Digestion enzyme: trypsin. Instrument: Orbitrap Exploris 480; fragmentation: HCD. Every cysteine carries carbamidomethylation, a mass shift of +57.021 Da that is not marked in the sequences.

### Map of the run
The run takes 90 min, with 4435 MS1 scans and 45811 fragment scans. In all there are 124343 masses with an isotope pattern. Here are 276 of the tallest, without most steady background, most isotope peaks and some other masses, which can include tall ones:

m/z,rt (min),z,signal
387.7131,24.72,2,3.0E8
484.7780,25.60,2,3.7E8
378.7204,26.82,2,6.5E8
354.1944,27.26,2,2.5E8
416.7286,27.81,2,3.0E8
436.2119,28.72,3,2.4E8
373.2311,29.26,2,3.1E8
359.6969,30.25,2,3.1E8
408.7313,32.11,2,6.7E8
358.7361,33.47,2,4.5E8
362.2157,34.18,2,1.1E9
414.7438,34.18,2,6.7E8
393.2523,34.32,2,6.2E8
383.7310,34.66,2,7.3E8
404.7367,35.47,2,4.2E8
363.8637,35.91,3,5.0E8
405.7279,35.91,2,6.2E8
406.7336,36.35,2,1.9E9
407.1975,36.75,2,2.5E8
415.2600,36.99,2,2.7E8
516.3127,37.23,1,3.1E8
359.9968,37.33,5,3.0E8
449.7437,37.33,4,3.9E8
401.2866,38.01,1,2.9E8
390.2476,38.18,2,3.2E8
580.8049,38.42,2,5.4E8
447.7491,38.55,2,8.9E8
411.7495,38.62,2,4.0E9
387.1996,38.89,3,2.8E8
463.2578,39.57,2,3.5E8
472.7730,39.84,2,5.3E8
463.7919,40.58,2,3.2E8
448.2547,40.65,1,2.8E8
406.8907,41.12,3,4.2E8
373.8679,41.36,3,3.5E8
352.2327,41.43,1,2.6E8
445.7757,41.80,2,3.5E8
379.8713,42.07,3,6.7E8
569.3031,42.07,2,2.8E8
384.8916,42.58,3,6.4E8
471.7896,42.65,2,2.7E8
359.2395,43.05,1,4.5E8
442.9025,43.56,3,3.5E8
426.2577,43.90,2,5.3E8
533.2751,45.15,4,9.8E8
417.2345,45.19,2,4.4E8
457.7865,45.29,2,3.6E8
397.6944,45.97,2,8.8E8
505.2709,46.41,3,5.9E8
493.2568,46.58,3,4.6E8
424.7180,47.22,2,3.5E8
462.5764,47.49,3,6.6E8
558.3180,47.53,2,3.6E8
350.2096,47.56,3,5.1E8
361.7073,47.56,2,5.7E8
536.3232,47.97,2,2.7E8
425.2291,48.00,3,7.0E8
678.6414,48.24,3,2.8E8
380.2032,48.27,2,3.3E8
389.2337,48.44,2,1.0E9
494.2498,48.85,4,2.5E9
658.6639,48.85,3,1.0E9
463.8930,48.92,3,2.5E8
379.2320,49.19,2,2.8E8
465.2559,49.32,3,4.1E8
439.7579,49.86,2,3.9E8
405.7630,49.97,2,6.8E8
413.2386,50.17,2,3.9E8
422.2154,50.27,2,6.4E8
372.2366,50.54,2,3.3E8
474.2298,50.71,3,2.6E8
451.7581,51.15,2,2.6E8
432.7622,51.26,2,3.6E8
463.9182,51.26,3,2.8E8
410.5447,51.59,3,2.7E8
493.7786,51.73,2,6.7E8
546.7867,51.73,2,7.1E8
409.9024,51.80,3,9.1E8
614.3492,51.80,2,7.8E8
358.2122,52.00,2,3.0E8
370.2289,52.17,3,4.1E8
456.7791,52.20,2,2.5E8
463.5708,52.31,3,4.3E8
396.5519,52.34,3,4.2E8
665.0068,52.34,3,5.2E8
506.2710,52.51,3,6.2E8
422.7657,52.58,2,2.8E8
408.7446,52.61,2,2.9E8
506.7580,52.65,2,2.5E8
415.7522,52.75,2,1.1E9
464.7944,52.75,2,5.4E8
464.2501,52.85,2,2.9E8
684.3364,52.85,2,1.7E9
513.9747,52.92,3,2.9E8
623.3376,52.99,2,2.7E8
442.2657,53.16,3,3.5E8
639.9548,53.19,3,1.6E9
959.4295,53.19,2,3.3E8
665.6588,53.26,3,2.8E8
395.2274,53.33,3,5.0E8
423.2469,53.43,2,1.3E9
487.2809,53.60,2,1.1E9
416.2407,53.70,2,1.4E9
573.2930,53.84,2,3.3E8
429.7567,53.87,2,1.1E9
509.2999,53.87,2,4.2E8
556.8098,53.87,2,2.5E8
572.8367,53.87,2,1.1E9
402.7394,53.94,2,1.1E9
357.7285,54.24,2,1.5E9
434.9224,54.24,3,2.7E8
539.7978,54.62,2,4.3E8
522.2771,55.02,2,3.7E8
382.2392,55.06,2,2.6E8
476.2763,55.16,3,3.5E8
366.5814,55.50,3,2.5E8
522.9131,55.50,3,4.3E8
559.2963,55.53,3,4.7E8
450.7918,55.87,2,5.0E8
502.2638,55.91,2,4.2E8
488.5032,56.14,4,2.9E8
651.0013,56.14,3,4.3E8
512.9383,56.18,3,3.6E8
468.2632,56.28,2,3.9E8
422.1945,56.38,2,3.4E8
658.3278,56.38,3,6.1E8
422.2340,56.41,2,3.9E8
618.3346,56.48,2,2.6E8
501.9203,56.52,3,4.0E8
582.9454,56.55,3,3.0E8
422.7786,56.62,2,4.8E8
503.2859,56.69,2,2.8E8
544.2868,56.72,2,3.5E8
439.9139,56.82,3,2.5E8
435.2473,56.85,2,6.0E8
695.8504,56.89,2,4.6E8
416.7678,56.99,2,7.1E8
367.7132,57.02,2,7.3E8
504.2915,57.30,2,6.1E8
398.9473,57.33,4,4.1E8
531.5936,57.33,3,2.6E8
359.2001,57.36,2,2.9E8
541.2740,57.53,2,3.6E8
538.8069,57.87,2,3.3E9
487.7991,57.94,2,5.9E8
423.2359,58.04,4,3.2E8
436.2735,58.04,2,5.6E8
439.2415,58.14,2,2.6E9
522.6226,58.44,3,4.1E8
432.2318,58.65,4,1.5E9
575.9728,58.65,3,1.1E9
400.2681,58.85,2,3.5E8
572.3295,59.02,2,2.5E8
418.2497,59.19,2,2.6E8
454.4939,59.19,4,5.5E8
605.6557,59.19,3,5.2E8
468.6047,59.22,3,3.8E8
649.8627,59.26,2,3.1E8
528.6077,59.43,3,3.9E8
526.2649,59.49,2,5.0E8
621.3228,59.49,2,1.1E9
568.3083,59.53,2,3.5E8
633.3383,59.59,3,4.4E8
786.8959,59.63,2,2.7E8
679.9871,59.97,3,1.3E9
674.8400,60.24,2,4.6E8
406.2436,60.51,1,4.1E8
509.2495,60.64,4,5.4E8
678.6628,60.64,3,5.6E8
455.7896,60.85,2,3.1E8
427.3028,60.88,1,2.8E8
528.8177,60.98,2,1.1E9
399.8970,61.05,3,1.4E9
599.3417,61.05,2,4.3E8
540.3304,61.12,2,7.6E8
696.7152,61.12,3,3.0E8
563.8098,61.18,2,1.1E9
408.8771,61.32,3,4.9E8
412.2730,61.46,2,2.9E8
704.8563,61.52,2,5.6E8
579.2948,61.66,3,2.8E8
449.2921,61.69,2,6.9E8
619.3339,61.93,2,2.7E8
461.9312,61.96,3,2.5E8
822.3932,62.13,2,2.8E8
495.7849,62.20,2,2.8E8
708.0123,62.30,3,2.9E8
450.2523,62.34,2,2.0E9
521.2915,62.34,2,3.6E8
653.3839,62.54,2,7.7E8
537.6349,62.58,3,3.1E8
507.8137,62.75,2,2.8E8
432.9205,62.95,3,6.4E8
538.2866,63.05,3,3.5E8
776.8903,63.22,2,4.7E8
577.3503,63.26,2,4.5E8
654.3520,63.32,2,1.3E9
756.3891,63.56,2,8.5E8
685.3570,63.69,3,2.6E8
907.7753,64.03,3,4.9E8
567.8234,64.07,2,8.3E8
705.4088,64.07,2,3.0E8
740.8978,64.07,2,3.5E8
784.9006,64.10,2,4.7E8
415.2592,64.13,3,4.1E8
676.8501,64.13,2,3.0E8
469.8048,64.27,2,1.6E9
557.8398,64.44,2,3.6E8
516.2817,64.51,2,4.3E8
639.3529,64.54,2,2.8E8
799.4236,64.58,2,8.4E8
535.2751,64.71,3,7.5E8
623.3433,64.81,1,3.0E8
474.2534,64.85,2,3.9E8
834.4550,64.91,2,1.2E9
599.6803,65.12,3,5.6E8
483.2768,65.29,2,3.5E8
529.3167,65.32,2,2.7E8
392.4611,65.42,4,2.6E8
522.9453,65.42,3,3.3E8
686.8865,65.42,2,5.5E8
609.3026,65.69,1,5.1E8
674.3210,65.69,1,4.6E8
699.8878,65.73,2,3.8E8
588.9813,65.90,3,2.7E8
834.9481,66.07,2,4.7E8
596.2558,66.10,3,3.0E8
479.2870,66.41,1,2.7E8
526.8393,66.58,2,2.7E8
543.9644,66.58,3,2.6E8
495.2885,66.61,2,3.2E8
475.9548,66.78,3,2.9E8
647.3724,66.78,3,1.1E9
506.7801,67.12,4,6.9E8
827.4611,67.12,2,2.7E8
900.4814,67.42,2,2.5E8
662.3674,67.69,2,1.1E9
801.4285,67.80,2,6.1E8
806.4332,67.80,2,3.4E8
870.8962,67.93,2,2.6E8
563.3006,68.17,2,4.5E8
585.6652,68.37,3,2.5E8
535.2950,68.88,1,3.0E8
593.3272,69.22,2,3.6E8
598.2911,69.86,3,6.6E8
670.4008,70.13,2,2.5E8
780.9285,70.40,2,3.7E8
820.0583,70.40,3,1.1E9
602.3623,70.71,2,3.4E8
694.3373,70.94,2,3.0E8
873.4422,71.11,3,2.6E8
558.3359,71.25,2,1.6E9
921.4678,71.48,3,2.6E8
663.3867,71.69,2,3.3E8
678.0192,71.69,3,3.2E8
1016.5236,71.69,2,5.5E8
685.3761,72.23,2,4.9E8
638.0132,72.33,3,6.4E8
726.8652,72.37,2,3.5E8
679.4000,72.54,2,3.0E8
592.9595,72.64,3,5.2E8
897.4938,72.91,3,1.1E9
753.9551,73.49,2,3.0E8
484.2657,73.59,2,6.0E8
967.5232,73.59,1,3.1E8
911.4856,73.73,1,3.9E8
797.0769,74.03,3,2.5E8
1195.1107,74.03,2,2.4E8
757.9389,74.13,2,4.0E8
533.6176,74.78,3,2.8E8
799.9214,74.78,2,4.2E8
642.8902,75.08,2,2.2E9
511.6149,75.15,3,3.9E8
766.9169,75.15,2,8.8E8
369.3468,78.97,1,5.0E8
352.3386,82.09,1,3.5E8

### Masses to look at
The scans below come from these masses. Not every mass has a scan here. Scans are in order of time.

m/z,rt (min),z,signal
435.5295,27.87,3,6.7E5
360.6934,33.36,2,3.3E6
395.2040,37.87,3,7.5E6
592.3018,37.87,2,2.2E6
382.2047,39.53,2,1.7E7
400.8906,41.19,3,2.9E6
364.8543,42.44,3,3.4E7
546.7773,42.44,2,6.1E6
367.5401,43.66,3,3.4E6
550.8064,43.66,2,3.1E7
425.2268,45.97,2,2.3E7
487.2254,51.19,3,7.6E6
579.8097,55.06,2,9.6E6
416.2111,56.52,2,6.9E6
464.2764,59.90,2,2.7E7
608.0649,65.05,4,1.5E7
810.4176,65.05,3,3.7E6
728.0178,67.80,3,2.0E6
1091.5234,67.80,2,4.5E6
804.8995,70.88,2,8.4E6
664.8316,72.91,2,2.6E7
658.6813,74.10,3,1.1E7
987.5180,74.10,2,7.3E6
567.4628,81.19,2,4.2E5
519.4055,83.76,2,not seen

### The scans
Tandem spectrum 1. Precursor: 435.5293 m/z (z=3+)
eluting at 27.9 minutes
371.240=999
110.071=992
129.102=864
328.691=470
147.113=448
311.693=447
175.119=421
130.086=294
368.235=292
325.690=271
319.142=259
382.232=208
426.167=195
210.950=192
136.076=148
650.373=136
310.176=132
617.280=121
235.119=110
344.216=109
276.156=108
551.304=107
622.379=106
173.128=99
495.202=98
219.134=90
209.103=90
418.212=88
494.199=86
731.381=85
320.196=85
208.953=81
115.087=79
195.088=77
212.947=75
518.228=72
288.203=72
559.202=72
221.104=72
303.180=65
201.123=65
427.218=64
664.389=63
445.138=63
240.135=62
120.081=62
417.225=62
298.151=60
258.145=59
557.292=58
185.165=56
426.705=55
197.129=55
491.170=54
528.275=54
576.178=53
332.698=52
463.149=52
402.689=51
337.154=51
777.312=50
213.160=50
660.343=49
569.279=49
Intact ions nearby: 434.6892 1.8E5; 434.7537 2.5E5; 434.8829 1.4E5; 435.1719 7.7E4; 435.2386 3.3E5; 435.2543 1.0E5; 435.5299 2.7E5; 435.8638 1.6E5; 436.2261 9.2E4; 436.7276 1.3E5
Ions assigned: 175.119 y1; 617.280 y5; 777.312 y6; 528.275 b5; 129.102 a2; 110.071 imm H
Suggested sequence: VGHPHCPQCGR
How sure: 0.90

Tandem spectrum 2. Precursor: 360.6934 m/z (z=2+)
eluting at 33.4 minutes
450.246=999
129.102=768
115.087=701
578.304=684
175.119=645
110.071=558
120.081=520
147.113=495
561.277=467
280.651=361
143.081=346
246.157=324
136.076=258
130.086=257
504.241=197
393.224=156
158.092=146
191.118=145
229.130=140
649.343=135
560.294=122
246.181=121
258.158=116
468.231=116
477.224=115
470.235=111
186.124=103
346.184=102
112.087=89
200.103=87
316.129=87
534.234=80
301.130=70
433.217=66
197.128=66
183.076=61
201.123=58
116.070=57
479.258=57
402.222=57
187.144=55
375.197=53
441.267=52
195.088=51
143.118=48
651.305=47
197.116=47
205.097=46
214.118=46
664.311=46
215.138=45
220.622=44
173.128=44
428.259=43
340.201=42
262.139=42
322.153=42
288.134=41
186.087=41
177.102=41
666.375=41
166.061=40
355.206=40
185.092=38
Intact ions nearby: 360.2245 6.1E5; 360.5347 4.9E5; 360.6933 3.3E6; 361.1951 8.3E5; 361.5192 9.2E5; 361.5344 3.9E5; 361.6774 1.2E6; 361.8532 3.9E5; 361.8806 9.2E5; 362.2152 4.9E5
Ions assigned: 175.119 y1; 246.157 y2; 393.224 y3; 450.246 y4; 578.304 y5; 649.343 y6; 143.081 b2; 158.092 y1-NH3; 229.130 y2-NH3; 433.217 y4-NH3; 561.277 y5-NH3; 115.087 a2; 177.102 internal GF-CO; 186.087 internal QG; 200.103 internal AQ; 205.097 internal GF; 112.087 imm R-NH3; 120.081 imm F
Suggested sequence: AAQGFAR
How sure: 0.99

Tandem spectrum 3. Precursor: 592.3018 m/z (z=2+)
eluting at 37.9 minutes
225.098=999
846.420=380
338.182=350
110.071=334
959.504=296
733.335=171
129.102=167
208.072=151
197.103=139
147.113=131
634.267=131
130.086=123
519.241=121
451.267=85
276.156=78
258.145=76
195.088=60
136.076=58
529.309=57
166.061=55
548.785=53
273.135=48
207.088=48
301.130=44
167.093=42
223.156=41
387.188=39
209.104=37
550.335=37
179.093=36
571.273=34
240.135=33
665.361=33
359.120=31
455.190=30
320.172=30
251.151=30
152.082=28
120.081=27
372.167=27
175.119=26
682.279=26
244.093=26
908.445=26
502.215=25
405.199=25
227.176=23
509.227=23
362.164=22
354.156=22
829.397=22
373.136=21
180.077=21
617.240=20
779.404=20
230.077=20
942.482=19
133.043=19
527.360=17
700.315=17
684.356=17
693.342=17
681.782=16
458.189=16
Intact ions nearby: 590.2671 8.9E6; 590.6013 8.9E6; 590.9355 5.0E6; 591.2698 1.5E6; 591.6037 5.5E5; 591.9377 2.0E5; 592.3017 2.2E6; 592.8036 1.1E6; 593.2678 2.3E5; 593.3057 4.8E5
Ions assigned: 147.113 y1; 276.156 y2; 405.199 y3; 519.241 y4; 634.267 y5; 733.335 y6; 846.420 y7; 959.504 y8; 548.785 y9 2+; 225.098 b2; 338.182 b3; 451.267 b4; 550.335 b5; 665.361 b6; 779.404 b7; 908.445 b8; 129.102 y1-H2O; 130.086 y1-NH3; 258.145 y2-H2O; 387.188 y3-H2O; 502.215 y4-NH3; 617.240 y5-NH3; 829.397 y7-NH3; 942.482 y8-NH3; 207.088 b2-H2O; 320.172 b3-H2O; 197.103 a2; 223.156 internal HI-CO; 227.176 internal IL; 230.077 internal DN; 244.093 internal NE; 251.151 internal HI; 359.120 internal DNE; 373.136 internal NEE; 458.189 internal VDNE; 110.071 imm H
Suggested sequence: SHILVDNEEK
How sure: 0.99

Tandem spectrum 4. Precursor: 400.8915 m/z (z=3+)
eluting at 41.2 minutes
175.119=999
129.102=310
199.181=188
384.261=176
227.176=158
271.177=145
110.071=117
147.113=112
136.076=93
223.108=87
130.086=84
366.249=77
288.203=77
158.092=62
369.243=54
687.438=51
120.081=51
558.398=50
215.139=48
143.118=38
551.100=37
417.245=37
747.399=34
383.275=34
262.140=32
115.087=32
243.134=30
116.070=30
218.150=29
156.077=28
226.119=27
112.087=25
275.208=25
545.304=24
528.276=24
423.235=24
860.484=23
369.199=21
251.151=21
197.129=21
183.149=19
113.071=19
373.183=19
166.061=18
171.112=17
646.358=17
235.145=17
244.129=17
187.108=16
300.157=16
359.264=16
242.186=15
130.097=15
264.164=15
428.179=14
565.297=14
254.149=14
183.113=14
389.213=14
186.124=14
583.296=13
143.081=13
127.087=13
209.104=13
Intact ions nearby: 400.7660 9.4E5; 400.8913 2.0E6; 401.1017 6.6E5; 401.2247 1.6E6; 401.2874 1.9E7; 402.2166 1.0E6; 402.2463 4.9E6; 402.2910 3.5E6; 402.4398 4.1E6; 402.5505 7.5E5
Ions assigned: no assignments
Suggested sequence: no reliable match

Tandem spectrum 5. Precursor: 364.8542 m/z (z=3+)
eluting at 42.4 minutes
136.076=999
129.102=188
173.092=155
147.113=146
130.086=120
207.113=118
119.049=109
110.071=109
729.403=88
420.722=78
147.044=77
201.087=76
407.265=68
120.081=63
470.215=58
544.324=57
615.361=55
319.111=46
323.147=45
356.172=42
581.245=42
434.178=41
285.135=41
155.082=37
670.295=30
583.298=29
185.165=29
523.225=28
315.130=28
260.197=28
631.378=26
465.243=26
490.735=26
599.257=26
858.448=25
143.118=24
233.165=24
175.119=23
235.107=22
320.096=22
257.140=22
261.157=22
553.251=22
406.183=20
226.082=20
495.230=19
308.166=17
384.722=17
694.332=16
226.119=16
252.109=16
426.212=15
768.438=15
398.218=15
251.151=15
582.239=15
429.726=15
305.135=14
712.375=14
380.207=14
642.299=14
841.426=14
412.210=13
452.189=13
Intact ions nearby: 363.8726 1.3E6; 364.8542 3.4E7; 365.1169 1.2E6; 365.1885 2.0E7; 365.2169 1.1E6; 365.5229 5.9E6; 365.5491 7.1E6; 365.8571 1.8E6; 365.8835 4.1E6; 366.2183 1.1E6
Ions assigned: 147.113 y1; 260.197 y2; 407.265 y3; 544.324 y4; 615.361 y5; 729.403 y6; 858.448 y7; 429.726 y7 2+; 465.243 y8 2+; 235.107 b2; 129.102 y1-H2O; 130.086 y1-NH3; 712.375 y6-NH3; 841.426 y7-NH3; 420.722 y7-H2O 2+; 207.113 a2; 173.092 internal AE-CO; 201.087 internal AE; 233.165 internal FI-CO; 257.140 internal HF-CO; 261.157 internal FI; 285.135 internal HF; 315.130 internal AEN; 323.147 internal NAH; 356.172 internal AHF; 398.218 internal HFI; 452.189 internal ENAH; 470.215 internal NAHF; 110.071 imm H; 120.081 imm F; 136.076 imm Y
Suggested sequence: YAENAHFIK
How sure: 0.99

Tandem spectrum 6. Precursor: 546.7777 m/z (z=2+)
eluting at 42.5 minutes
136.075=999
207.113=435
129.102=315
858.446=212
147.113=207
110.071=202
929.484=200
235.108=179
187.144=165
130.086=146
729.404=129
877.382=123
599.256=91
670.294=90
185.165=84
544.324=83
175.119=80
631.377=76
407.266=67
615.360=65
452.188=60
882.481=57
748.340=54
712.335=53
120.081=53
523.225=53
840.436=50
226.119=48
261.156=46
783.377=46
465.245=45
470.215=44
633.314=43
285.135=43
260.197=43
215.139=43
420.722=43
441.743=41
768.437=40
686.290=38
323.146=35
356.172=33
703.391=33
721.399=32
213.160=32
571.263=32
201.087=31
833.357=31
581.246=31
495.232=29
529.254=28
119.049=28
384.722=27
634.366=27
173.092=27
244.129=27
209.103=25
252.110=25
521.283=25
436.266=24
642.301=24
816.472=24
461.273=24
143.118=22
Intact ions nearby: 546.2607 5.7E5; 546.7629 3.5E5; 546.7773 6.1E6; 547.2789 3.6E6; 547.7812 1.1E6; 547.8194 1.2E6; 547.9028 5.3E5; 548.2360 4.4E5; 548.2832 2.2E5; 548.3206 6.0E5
Same neutral mass as scan 5, at another charge and at about the same time. The peaks in common include scan 5's y1, y2, y3, y4, y5, y6, y7 and y8 2+.
Ions assigned: 147.113 y1; 260.197 y2; 407.266 y3; 544.324 y4; 615.360 y5; 729.404 y6; 858.446 y7; 929.484 y8; 465.245 y8 2+; 235.108 b2; 686.290 b6; 833.357 b7; 129.102 y1-H2O; 130.086 y1-NH3; 840.436 y7-H2O; 420.722 y7-H2O 2+; 207.113 a2; 173.092 internal AE-CO; 201.087 internal AE; 209.103 internal AH; 285.135 internal HF; 323.146 internal NAH; 356.172 internal AHF; 452.188 internal ENAH; 470.215 internal NAHF; 110.071 imm H; 120.081 imm F; 136.075 imm Y
Suggested sequence: YAENAHFIK
How sure: 0.99

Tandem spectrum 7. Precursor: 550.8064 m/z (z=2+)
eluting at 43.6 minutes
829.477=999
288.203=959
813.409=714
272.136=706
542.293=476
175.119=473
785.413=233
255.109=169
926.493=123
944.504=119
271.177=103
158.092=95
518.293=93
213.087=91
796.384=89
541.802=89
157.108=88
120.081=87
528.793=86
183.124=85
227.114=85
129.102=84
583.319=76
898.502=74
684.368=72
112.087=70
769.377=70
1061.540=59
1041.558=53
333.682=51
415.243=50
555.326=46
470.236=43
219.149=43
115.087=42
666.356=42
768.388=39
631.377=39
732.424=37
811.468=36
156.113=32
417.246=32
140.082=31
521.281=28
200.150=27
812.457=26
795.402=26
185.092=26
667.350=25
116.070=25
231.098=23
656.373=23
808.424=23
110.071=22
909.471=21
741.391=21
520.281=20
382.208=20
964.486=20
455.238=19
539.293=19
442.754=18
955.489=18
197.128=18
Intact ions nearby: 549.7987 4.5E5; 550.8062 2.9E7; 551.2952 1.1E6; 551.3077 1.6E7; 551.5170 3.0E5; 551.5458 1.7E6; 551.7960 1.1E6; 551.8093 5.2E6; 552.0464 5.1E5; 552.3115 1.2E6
Ions assigned: 175.119 y1; 288.203 y2; 417.246 y3; 518.293 y4; 631.377 y5; 732.424 y6; 829.477 y7; 415.243 y7 2+; 944.504 y8; 272.136 b2; 470.236 b4; 583.319 b5; 684.368 b6; 813.409 b7; 926.493 b8; 157.108 y1-H2O; 158.092 y1-NH3; 271.177 y2-NH3; 811.468 y7-H2O; 812.457 y7-NH3; 255.109 b2-NH3; 666.356 b6-H2O; 333.682 b6-H2O 2+; 795.402 b7-H2O; 796.384 b7-NH3; 909.471 b8-NH3; 455.238 b8-NH3 2+; 555.326 a5; 656.373 a6; 785.413 a7; 898.502 a8; 541.802 prec-H2O 2+; 542.293 prec-NH3 2+; 185.092 internal DP-CO; 213.087 internal DP; 231.098 internal TE; 112.087 imm R-NH3
Suggested sequence: RDPTITEIR
How sure: 0.99

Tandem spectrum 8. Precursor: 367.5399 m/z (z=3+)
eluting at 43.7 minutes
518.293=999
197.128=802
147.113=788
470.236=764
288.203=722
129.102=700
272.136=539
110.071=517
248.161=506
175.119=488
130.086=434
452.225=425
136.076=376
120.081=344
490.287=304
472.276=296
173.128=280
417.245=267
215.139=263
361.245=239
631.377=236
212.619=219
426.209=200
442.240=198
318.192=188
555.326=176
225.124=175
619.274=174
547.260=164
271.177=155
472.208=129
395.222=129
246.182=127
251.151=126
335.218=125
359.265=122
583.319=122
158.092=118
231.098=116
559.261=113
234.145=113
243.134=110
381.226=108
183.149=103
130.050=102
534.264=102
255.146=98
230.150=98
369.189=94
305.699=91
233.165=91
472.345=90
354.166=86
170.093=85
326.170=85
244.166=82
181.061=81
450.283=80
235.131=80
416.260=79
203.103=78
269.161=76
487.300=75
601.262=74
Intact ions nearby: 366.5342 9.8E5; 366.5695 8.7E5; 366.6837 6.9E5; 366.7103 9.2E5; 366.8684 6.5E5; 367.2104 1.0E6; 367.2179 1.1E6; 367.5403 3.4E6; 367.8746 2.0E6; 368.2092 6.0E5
Same neutral mass as scan 7, at another charge and at about the same time. Recurring here: that scan's b2, b4, b5, y1, y2, y3, y4 and y5.
Ions assigned: 175.119 y1; 288.203 y2; 417.245 y3; 518.293 y4; 631.377 y5; 272.136 b2; 369.189 b3; 470.236 b4; 583.319 b5; 158.092 y1-NH3; 271.177 y2-NH3; 452.225 b4-H2O; 442.240 a4; 555.326 a5
Suggested sequence: RDPTITEIR
How sure: 0.99

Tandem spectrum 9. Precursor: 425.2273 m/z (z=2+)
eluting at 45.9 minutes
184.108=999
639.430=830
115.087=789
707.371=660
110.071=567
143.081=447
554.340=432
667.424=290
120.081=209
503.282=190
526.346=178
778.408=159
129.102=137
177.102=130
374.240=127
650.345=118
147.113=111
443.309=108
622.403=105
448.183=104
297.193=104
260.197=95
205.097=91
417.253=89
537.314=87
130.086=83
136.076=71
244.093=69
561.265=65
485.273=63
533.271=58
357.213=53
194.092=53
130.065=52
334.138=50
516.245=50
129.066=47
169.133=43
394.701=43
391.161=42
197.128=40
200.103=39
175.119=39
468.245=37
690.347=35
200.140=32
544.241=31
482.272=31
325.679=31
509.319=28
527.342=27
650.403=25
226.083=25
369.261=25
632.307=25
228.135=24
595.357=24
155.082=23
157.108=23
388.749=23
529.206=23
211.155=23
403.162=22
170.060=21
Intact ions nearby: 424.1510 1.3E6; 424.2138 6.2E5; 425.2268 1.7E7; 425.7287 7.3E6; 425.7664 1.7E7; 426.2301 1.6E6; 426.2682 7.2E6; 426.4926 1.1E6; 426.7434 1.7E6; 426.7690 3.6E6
Ions assigned: 147.113 y1; 260.197 y2; 374.240 y3; 503.282 y4; 650.345 y5; 325.679 y5 2+; 707.371 y6; 778.408 y7; 143.081 b2; 200.103 b3; 129.102 y1-H2O; 130.086 y1-NH3; 357.213 y3-NH3; 485.273 y4-H2O; 690.347 y6-NH3; 115.087 a2; 334.138 internal GFE; 391.161 internal FEN; 448.183 internal GFEN; 120.081 imm F
Suggested sequence: AAGFENLK
How sure: 0.99

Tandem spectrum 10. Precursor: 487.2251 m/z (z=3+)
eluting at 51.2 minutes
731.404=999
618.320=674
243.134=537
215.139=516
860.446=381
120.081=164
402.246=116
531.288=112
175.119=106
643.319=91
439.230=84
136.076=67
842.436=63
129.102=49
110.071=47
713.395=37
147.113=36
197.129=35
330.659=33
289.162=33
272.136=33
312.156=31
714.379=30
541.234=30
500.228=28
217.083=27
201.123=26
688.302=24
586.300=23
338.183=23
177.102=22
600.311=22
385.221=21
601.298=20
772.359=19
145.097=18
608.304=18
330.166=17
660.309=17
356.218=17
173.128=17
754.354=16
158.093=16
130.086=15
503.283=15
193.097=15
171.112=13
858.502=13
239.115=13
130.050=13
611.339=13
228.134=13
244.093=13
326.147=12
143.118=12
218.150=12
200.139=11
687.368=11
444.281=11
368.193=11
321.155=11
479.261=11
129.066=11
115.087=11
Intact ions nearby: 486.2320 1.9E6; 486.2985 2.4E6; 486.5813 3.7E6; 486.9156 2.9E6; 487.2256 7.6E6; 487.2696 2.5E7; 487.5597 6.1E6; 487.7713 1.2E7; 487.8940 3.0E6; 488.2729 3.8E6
Ions assigned: 175.119 y1; 338.183 y2; 439.230 y3; 586.300 y4; 643.319 y5; 772.359 y6; 326.147 b3; 541.234 b6; 688.302 b7; 158.093 y1-NH3; 321.155 y2-NH3; 754.354 y6-H2O; 660.309 a7; 110.071 imm H; 120.081 imm F; 136.076 imm Y
Suggested sequence: STHTGGFEGFTYR
How sure: 0.90

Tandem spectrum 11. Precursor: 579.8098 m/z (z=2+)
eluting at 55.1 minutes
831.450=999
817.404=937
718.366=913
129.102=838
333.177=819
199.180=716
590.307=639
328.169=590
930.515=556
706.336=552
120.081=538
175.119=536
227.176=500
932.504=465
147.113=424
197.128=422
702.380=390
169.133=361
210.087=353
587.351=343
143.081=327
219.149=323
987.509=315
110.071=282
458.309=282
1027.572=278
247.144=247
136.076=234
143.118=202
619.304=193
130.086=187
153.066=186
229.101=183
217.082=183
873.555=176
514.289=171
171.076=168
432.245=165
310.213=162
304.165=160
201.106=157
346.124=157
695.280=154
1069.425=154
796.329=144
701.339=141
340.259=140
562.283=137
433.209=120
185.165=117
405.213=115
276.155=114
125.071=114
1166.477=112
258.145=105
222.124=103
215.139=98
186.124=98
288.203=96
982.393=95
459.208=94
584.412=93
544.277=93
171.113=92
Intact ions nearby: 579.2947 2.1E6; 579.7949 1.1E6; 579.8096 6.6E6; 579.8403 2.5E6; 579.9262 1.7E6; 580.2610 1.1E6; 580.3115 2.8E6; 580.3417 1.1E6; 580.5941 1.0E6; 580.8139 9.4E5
Ions assigned: 175.119 y1; 590.307 y6; 718.366 y7; 831.450 y8; 930.515 y9; 1027.572 y10; 514.289 y10 2+; 229.101 b2; 328.169 b3; 701.339 y7-NH3; 201.106 a2; 310.213 internal PVI
Suggested sequence: MPVIQGGMAVR
How sure: 0.99

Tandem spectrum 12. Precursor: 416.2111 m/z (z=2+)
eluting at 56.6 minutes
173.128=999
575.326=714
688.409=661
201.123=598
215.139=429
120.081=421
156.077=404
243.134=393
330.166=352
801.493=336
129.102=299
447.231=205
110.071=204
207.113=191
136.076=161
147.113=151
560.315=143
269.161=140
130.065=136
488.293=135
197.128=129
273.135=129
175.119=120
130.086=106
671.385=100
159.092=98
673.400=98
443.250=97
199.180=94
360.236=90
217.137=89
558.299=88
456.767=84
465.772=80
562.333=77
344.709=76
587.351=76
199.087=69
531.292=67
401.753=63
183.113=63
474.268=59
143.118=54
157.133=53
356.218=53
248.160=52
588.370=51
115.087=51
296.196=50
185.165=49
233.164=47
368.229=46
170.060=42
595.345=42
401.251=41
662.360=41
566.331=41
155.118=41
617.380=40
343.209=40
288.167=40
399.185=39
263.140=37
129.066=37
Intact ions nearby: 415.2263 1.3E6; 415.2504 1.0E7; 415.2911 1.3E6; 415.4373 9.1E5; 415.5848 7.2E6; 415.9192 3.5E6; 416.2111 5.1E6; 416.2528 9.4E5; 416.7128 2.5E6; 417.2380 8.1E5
Ions assigned: no assignments
Suggested sequence: not identified
A peptide near this m/z would explain some peaks: ISLELLSQGRK, 3+, precursor 415.25. Ions: 147.113 y1; 201.123 b2; 360.236 y3; 443.250 b4; 488.293 y4; 575.326 y5; 688.409 y6; 801.493 y7

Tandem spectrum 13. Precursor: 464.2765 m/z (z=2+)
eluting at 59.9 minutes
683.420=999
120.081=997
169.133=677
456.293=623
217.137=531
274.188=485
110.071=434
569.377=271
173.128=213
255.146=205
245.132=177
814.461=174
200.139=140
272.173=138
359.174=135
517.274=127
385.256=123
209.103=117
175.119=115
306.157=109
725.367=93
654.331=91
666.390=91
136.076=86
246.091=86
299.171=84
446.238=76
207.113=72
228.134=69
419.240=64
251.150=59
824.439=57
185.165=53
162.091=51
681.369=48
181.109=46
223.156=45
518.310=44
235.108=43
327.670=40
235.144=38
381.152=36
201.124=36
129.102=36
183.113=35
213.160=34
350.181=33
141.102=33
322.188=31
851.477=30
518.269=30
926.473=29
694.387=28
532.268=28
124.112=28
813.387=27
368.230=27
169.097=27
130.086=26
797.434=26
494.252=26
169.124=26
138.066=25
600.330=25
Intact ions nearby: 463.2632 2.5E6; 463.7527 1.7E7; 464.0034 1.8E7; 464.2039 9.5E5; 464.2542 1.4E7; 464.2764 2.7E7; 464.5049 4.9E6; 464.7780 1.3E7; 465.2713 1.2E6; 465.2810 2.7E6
Ions assigned: 175.119 y1; 272.173 y2; 385.256 y3; 456.293 y4; 569.377 y5; 683.420 y6; 814.461 y7; 245.132 b2; 359.174 b3; 255.146 y2-NH3; 368.230 y3-NH3; 666.390 y6-NH3; 797.434 y7-NH3; 217.137 a2; 200.139 internal NI-CO; 228.134 internal NI; 246.091 internal MN; 299.171 internal NIA
Suggested sequence: LMNIALPR
How sure: 0.99
Probable co-eluting peptide: FSIPAHLVYVAHAGDVR, 4+, precursor 463.75. Ions: 235.108 b2; 274.188 y2; 446.238 y4; 517.274 y5; 654.331 y6; 725.367 y7; 824.439 y8

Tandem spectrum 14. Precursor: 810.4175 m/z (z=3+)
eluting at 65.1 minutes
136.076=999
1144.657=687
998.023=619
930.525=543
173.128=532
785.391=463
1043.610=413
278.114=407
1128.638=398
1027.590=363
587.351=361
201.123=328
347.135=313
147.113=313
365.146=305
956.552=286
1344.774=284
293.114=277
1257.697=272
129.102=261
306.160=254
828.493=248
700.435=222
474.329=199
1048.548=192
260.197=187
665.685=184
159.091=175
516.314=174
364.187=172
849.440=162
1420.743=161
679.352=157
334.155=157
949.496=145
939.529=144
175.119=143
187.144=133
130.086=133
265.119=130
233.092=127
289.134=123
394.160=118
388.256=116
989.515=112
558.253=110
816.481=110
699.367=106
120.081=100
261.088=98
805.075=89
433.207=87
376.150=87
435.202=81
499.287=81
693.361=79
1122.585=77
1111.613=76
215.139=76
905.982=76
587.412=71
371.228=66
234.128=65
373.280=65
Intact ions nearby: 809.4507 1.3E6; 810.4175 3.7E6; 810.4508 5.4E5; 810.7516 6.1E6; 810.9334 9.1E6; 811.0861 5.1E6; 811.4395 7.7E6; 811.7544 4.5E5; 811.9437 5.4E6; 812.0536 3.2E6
Ions assigned: 175.119 y1; 679.352 y10 2+; 785.391 y12 2+; 849.440 y13 2+; 905.982 y14 2+; 949.496 y15 2+; 998.023 y16 2+; 665.685 y16 3+; 1048.548 y17 2+; 699.367 y17 3+; 334.155 b2; 435.202 b3; 989.515 y16-NH3 2+; 306.160 a2; 433.207 internal FTPS; 120.081 imm F; 159.091 imm W
Suggested sequence: WFTPSLKPDNWNLEEQLRR
How sure: 0.90
Probable co-eluting peptide: SIYETAQQLAQQIK, 2+, precursor 810.93. Ions: 147.113 y1; 201.123 b2; 260.197 y2; 364.187 b3; 388.256 y3; 516.314 y4; 587.351 y5; 700.435 y6; 828.493 y7; 956.552 y8; 1027.590 y9; 1128.638 y10; 1420.743 y12

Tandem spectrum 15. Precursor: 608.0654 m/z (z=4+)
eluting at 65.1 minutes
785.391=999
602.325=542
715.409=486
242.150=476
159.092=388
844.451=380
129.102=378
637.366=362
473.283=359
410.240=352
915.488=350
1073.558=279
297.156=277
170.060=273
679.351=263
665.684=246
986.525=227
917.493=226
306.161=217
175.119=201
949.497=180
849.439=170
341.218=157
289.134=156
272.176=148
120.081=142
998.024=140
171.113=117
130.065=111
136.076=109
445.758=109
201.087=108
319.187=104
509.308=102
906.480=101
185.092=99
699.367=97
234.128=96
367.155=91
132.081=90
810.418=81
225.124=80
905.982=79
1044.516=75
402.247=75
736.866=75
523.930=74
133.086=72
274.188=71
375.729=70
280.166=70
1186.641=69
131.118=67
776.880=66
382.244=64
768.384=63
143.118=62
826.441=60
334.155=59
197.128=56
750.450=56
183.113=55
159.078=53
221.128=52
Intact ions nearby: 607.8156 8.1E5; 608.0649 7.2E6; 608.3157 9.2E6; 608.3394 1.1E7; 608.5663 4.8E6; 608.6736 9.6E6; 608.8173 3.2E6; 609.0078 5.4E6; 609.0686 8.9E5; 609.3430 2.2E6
Same neutral mass as scan 14, at another charge and at about the same time. The peaks in common include scan 14's y10 2+, y12 2+, y13 2+, y14 2+, y15 2+, y16 2+, y16 3+ and y17 3+.
Ions assigned: 175.119 y1; 679.351 y10 2+; 736.866 y11 2+; 785.391 y12 2+; 523.930 y12 3+; 849.439 y13 2+; 905.982 y14 2+; 949.497 y15 2+; 998.024 y16 2+; 665.684 y16 3+; 699.367 y17 3+; 334.155 b2; 776.880 y12-NH3 2+; 306.161 a2; 810.418 prec 3+; 120.081 imm F; 159.092 imm W; 906.480 y14 2+ iso1
Suggested sequence: WFTPSLKPDNWNLEEQLRR
How sure: 0.99
Probable co-eluting peptide: IQVPAQISAAELEAQVR, 3+, precursor 608.34. Ions: 242.150 b2; 274.188 y2; 341.218 b3; 402.247 y3; 473.283 y4; 509.308 b5; 602.325 y5; 637.366 b6; 715.409 y6; 750.450 b7; 844.451 y7; 915.488 y8; 986.525 y9; 1073.558 y10; 1186.641 y11

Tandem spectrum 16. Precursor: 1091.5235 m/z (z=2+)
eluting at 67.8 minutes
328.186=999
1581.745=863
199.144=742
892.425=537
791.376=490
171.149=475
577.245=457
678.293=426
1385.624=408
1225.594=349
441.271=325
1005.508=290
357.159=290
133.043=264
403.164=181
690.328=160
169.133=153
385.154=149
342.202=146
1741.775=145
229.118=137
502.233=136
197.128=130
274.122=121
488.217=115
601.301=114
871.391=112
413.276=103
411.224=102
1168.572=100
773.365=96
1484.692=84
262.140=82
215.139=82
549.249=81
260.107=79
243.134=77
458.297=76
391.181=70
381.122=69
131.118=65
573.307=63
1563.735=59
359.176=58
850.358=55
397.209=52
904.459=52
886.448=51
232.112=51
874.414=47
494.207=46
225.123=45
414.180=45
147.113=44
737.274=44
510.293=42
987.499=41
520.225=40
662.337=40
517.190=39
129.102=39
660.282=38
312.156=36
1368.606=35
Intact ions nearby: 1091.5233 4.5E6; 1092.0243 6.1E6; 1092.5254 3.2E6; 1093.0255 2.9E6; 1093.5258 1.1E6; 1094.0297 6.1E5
Ions assigned: 147.113 y1; 262.140 y2; 391.181 y3; 520.225 y4; 577.245 y5; 678.293 y6; 791.376 y7; 892.425 y8; 1005.508 y9; 1168.572 y10; 1225.594 y11; 1385.624 y12; 1484.692 y13; 1581.745 y14; 1741.775 y15; 871.391 y15 2+; 199.144 b2; 328.186 b3; 441.271 b4; 601.301 b5; 129.102 y1-H2O; 660.282 y6-H2O; 773.365 y7-H2O; 874.414 y8-H2O; 987.499 y9-H2O; 1368.606 y12-NH3; 1563.735 y14-H2O; 171.149 a2; 413.276 a4; 573.307 a5; 169.133 internal PV-CO; 197.128 internal PV; 215.139 internal IT; 225.123 internal EL-H2O; 229.118 internal VE; 232.112 internal VC-CO; 243.134 internal EL; 260.107 internal VC; 274.122 internal LC; 342.202 internal VEL; 357.159 internal CPV; 381.122 internal CGY; 385.154 internal ELC-H2O; 403.164 internal ELC; 414.180 internal PVCG; 494.207 internal CGYI; 502.233 internal VELC; 517.190 internal CPVC; 690.328 internal PVCGYI; 133.043 imm C(cam)
Suggested sequence: VVELCPVCGYITLTGEEDK
How sure: 0.99

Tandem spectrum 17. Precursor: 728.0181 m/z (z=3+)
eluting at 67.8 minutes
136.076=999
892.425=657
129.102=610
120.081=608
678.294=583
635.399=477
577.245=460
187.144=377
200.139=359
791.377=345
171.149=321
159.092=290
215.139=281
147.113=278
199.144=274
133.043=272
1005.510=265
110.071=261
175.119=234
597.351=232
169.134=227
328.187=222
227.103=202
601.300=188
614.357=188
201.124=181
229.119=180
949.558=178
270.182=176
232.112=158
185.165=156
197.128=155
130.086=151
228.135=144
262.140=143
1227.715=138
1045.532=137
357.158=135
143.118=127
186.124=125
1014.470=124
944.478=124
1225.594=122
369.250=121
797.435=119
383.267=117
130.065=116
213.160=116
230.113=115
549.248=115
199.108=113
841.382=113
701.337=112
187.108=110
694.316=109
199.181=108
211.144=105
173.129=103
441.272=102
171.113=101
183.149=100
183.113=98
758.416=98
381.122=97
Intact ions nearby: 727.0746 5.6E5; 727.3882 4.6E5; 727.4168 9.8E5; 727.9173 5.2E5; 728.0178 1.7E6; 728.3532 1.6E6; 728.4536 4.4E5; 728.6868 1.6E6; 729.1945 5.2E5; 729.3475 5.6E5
The same neutral mass as scan 16, in a different charge state and at about the same time. The peaks in common include that scan's y1, y2, y5, y6, y7, y8, y9 and y11.
Ions assigned: 147.113 y1; 262.140 y2; 577.245 y5; 678.294 y6; 791.377 y7; 892.425 y8; 1005.510 y9; 1225.594 y11; 199.144 b2; 328.187 b3; 441.272 b4; 601.300 b5; 1014.470 b9; 129.102 y1-H2O; 130.086 y1-NH3; 171.149 a2; 357.158 internal CPV; 381.122 internal CGY; 133.043 imm C(cam); 136.076 imm Y
Suggested sequence: VVELCPVCGYITLTGEEDK
How sure: 0.99

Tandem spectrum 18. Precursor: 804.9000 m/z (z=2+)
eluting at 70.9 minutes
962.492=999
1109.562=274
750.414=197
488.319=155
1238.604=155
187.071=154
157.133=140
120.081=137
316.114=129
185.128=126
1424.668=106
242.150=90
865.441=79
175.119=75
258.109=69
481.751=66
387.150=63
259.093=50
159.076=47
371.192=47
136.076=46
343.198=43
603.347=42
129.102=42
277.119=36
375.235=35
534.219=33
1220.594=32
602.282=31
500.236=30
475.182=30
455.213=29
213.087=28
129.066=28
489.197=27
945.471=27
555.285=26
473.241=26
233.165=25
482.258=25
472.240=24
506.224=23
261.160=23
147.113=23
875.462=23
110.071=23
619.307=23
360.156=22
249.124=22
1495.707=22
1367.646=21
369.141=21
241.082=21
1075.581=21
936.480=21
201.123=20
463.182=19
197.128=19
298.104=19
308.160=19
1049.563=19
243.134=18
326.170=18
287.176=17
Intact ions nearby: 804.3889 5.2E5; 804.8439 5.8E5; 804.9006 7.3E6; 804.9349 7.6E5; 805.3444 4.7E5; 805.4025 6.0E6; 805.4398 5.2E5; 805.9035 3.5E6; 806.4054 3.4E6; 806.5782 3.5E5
Ions assigned: 175.119 y1; 375.235 y3; 488.319 y4; 603.347 y5; 750.414 y6; 865.441 y7; 962.492 y8; 481.751 y8 2+; 1109.562 y9; 555.285 y9 2+; 1238.604 y10; 1367.646 y11; 1424.668 y12; 1495.707 y13; 185.128 b2; 242.150 b3; 371.192 b4; 500.236 b5; 945.471 y8-NH3; 473.241 y8-NH3 2+; 1220.594 y10-H2O; 157.133 a2; 343.198 a4; 472.240 a5; 129.066 internal AG; 159.076 internal GE-CO; 187.071 internal GE; 201.123 internal LS; 213.087 internal PD; 241.082 internal EE-H2O; 249.124 internal EF-CO; 258.109 internal AGE; 259.093 internal EE; 277.119 internal EF; 298.104 internal GEE-H2O; 316.114 internal GEE; 360.156 internal FPD; 387.150 internal AGEE; 463.182 internal GEEF; 475.182 internal PDFD; 489.197 internal EFPD; 120.081 imm F
Suggested sequence: LAGEEFPDFDLSLR
How sure: 0.99

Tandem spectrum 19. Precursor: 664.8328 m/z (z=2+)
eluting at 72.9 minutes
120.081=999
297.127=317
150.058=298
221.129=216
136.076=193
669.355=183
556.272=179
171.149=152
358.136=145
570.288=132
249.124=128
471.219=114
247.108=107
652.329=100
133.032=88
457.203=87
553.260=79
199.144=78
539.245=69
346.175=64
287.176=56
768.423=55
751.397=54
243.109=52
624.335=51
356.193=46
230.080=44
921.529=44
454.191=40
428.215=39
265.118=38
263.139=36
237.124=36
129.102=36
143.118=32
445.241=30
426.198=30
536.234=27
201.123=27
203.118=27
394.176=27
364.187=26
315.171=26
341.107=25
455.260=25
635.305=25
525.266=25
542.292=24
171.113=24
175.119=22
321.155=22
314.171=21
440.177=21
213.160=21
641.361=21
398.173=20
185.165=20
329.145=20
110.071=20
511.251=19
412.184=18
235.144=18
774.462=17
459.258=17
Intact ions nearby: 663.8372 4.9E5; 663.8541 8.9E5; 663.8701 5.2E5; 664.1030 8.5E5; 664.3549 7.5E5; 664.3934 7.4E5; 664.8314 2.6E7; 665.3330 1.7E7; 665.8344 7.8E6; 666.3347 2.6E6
Ions assigned: 150.058 y1; 297.127 y2; 398.173 y3; 199.144 b2; 314.171 b3; 428.215 b4; 556.272 b5; 669.355 b6; 768.423 b7; 539.245 b5-NH3; 652.329 b6-NH3; 751.397 b7-NH3; 171.149 a2; 641.361 a6; 185.165 internal IV-CO; 213.160 internal IV; 221.129 internal TF-CO; 235.144 internal VY-CO; 237.124 internal YT-CO; 243.109 internal NQ; 247.108 internal YT-H2O; 249.124 internal TF; 263.139 internal VY; 265.118 internal YT; 329.145 internal VDN; 346.175 internal VYT-H2O; 356.193 internal NQI; 358.136 internal DNQ; 364.187 internal VYT; 394.176 internal YTF-H2O; 412.184 internal YTF; 455.260 internal NQIV; 457.203 internal VDNQ; 471.219 internal DNQI; 511.251 internal VYTF; 120.081 imm F; 136.076 imm Y
Suggested sequence: VVDNQIVYTFM
How sure: 0.99

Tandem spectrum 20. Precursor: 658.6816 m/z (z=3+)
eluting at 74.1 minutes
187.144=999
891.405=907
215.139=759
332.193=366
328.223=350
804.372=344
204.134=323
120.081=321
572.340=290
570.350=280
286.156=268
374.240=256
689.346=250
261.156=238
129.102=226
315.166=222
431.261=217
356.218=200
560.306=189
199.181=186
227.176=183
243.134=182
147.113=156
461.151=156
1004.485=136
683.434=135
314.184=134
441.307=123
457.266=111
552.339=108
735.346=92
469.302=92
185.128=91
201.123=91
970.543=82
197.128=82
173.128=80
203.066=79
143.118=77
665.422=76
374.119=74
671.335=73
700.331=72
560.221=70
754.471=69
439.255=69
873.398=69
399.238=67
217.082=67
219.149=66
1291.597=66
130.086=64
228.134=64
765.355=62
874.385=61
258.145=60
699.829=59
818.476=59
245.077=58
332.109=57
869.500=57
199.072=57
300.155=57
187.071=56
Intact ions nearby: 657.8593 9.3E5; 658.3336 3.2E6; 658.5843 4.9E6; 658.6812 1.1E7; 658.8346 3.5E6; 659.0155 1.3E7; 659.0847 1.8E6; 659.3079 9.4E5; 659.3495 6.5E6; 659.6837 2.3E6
Ions assigned: 147.113 y1; 204.134 y2; 332.193 y3; 431.261 y4; 560.306 y5; 689.346 y6; 804.372 y7; 891.405 y8; 1004.485 y9; 1291.597 y12; 215.139 b2; 328.223 b3; 441.307 b4; 570.350 b5; 683.434 b6; 754.471 b7; 869.500 b8; 970.543 b9; 129.102 y1-H2O; 130.086 y1-NH3; 314.184 y3-H2O; 315.166 y3-NH3; 671.335 y6-H2O; 873.398 y8-H2O; 874.385 y8-NH3; 197.128 b2-H2O; 552.339 b5-H2O; 665.422 b6-H2O; 187.144 a2; 173.128 internal LS-CO; 185.128 internal IA; 187.071 internal AD; 199.072 internal DT-H2O; 199.181 internal LL-CO; 201.123 internal LS; 203.066 internal SD; 217.082 internal DT; 227.176 internal LL; 228.134 internal VQ; 243.134 internal IE; 245.077 internal DE; 300.155 internal IAD; 332.109 internal SDE; 356.218 internal LIE; 374.119 internal DEE; 461.151 internal SDEE; 469.302 internal LLIE
Suggested sequence: TLLIEIADTLSDEEVQGK
How sure: 0.99

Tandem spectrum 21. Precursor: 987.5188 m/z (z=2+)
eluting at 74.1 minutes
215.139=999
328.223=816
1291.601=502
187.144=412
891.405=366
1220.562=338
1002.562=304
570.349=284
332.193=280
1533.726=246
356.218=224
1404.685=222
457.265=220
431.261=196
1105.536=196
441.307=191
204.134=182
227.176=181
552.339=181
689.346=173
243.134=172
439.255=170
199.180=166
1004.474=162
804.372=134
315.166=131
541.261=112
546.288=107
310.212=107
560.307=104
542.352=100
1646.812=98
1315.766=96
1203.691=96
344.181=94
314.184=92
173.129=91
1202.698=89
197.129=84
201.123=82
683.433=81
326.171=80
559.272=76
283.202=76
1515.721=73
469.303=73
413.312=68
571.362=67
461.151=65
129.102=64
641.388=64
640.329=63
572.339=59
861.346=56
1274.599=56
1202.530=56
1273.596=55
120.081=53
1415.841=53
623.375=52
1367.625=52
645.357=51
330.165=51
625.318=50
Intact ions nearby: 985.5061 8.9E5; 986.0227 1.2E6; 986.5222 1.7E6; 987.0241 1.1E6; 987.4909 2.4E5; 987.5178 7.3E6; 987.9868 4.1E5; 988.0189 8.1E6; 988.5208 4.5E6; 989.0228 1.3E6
Same neutral mass as scan 20, in a different charge state and at about the same time. The peaks in common include scan 20's y2, y3, y4, y5, y6, y7, y8 and y12.
Ions assigned: 204.134 y2; 332.193 y3; 431.261 y4; 560.307 y5; 689.346 y6; 804.372 y7; 891.405 y8; 1105.536 y10; 1220.562 y11; 1291.601 y12; 1404.685 y13; 1533.726 y14; 1646.812 y15; 215.139 b2; 328.223 b3; 441.307 b4; 570.349 b5; 683.433 b6; 129.102 y1-H2O; 314.184 y3-H2O; 315.166 y3-NH3; 1273.596 y12-H2O; 1515.721 y14-H2O; 197.129 b2-H2O; 310.212 b3-H2O; 552.339 b5-H2O; 187.144 a2; 413.312 a4; 542.352 a5; 173.129 internal LS-CO; 199.180 internal LL-CO; 201.123 internal LS; 227.176 internal LL; 243.134 internal IE; 330.165 internal DTL; 356.218 internal LIE; 461.151 internal SDEE; 469.303 internal LLIE; 1274.599 y12-H2O iso1
Suggested sequence: TLLIEIADTLSDEEVQGK
How sure: 0.99

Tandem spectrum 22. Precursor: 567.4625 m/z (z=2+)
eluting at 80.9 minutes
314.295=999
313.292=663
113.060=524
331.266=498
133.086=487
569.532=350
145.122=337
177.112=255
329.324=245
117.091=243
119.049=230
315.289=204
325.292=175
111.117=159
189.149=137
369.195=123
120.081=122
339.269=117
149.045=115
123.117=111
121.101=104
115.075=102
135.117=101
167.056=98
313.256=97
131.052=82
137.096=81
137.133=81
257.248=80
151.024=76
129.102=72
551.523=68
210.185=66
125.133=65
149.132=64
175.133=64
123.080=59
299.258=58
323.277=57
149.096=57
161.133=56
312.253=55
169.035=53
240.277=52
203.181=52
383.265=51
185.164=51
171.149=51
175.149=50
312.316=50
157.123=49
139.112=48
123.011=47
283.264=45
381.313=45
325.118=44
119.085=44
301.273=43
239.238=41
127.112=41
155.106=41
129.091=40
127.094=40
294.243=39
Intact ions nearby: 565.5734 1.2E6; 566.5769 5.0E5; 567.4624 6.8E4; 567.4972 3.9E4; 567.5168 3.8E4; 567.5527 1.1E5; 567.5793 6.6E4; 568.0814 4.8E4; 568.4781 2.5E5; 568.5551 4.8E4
Ions assigned: no assignments
Suggested sequence: no peptide assigned

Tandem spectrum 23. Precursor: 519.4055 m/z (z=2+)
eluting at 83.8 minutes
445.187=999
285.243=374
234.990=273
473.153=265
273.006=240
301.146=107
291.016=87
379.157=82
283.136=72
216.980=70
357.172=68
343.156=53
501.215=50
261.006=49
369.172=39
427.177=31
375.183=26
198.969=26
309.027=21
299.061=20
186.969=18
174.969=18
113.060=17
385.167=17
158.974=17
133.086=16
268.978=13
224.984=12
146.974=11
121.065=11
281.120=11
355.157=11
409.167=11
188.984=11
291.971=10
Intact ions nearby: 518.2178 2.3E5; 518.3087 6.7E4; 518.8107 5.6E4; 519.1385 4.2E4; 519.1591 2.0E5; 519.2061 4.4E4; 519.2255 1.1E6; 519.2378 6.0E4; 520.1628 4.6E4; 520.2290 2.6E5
Ions assigned: no assignments
Suggested sequence: no reliable match

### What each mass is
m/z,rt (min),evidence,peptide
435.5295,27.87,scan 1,VGHPHCPQCGR
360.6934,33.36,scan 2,AAQGFAR
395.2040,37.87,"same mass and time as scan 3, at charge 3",SHILVDNEEK
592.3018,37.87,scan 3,SHILVDNEEK
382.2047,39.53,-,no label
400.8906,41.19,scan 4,no label
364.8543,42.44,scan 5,YAENAHFIK
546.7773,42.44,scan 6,YAENAHFIK
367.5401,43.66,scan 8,RDPTITEIR
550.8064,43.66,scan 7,RDPTITEIR
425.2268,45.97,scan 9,AAGFENLK
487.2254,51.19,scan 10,STHTGGFEGFTYR
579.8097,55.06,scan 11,MPVIQGGMAVR
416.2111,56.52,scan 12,no label
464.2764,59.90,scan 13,LMNIALPR
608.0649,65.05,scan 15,WFTPSLKPDNWNLEEQLRR
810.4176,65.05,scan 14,WFTPSLKPDNWNLEEQLRR
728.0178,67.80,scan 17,VVELCPVCGYITLTGEEDK
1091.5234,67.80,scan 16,VVELCPVCGYITLTGEEDK
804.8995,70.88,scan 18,LAGEEFPDFDLSLR
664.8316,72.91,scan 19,VVDNQIVYTFM
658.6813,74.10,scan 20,TLLIEIADTLSDEEVQGK
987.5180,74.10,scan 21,TLLIEIADTLSDEEVQGK
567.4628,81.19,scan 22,no label
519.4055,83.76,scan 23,no label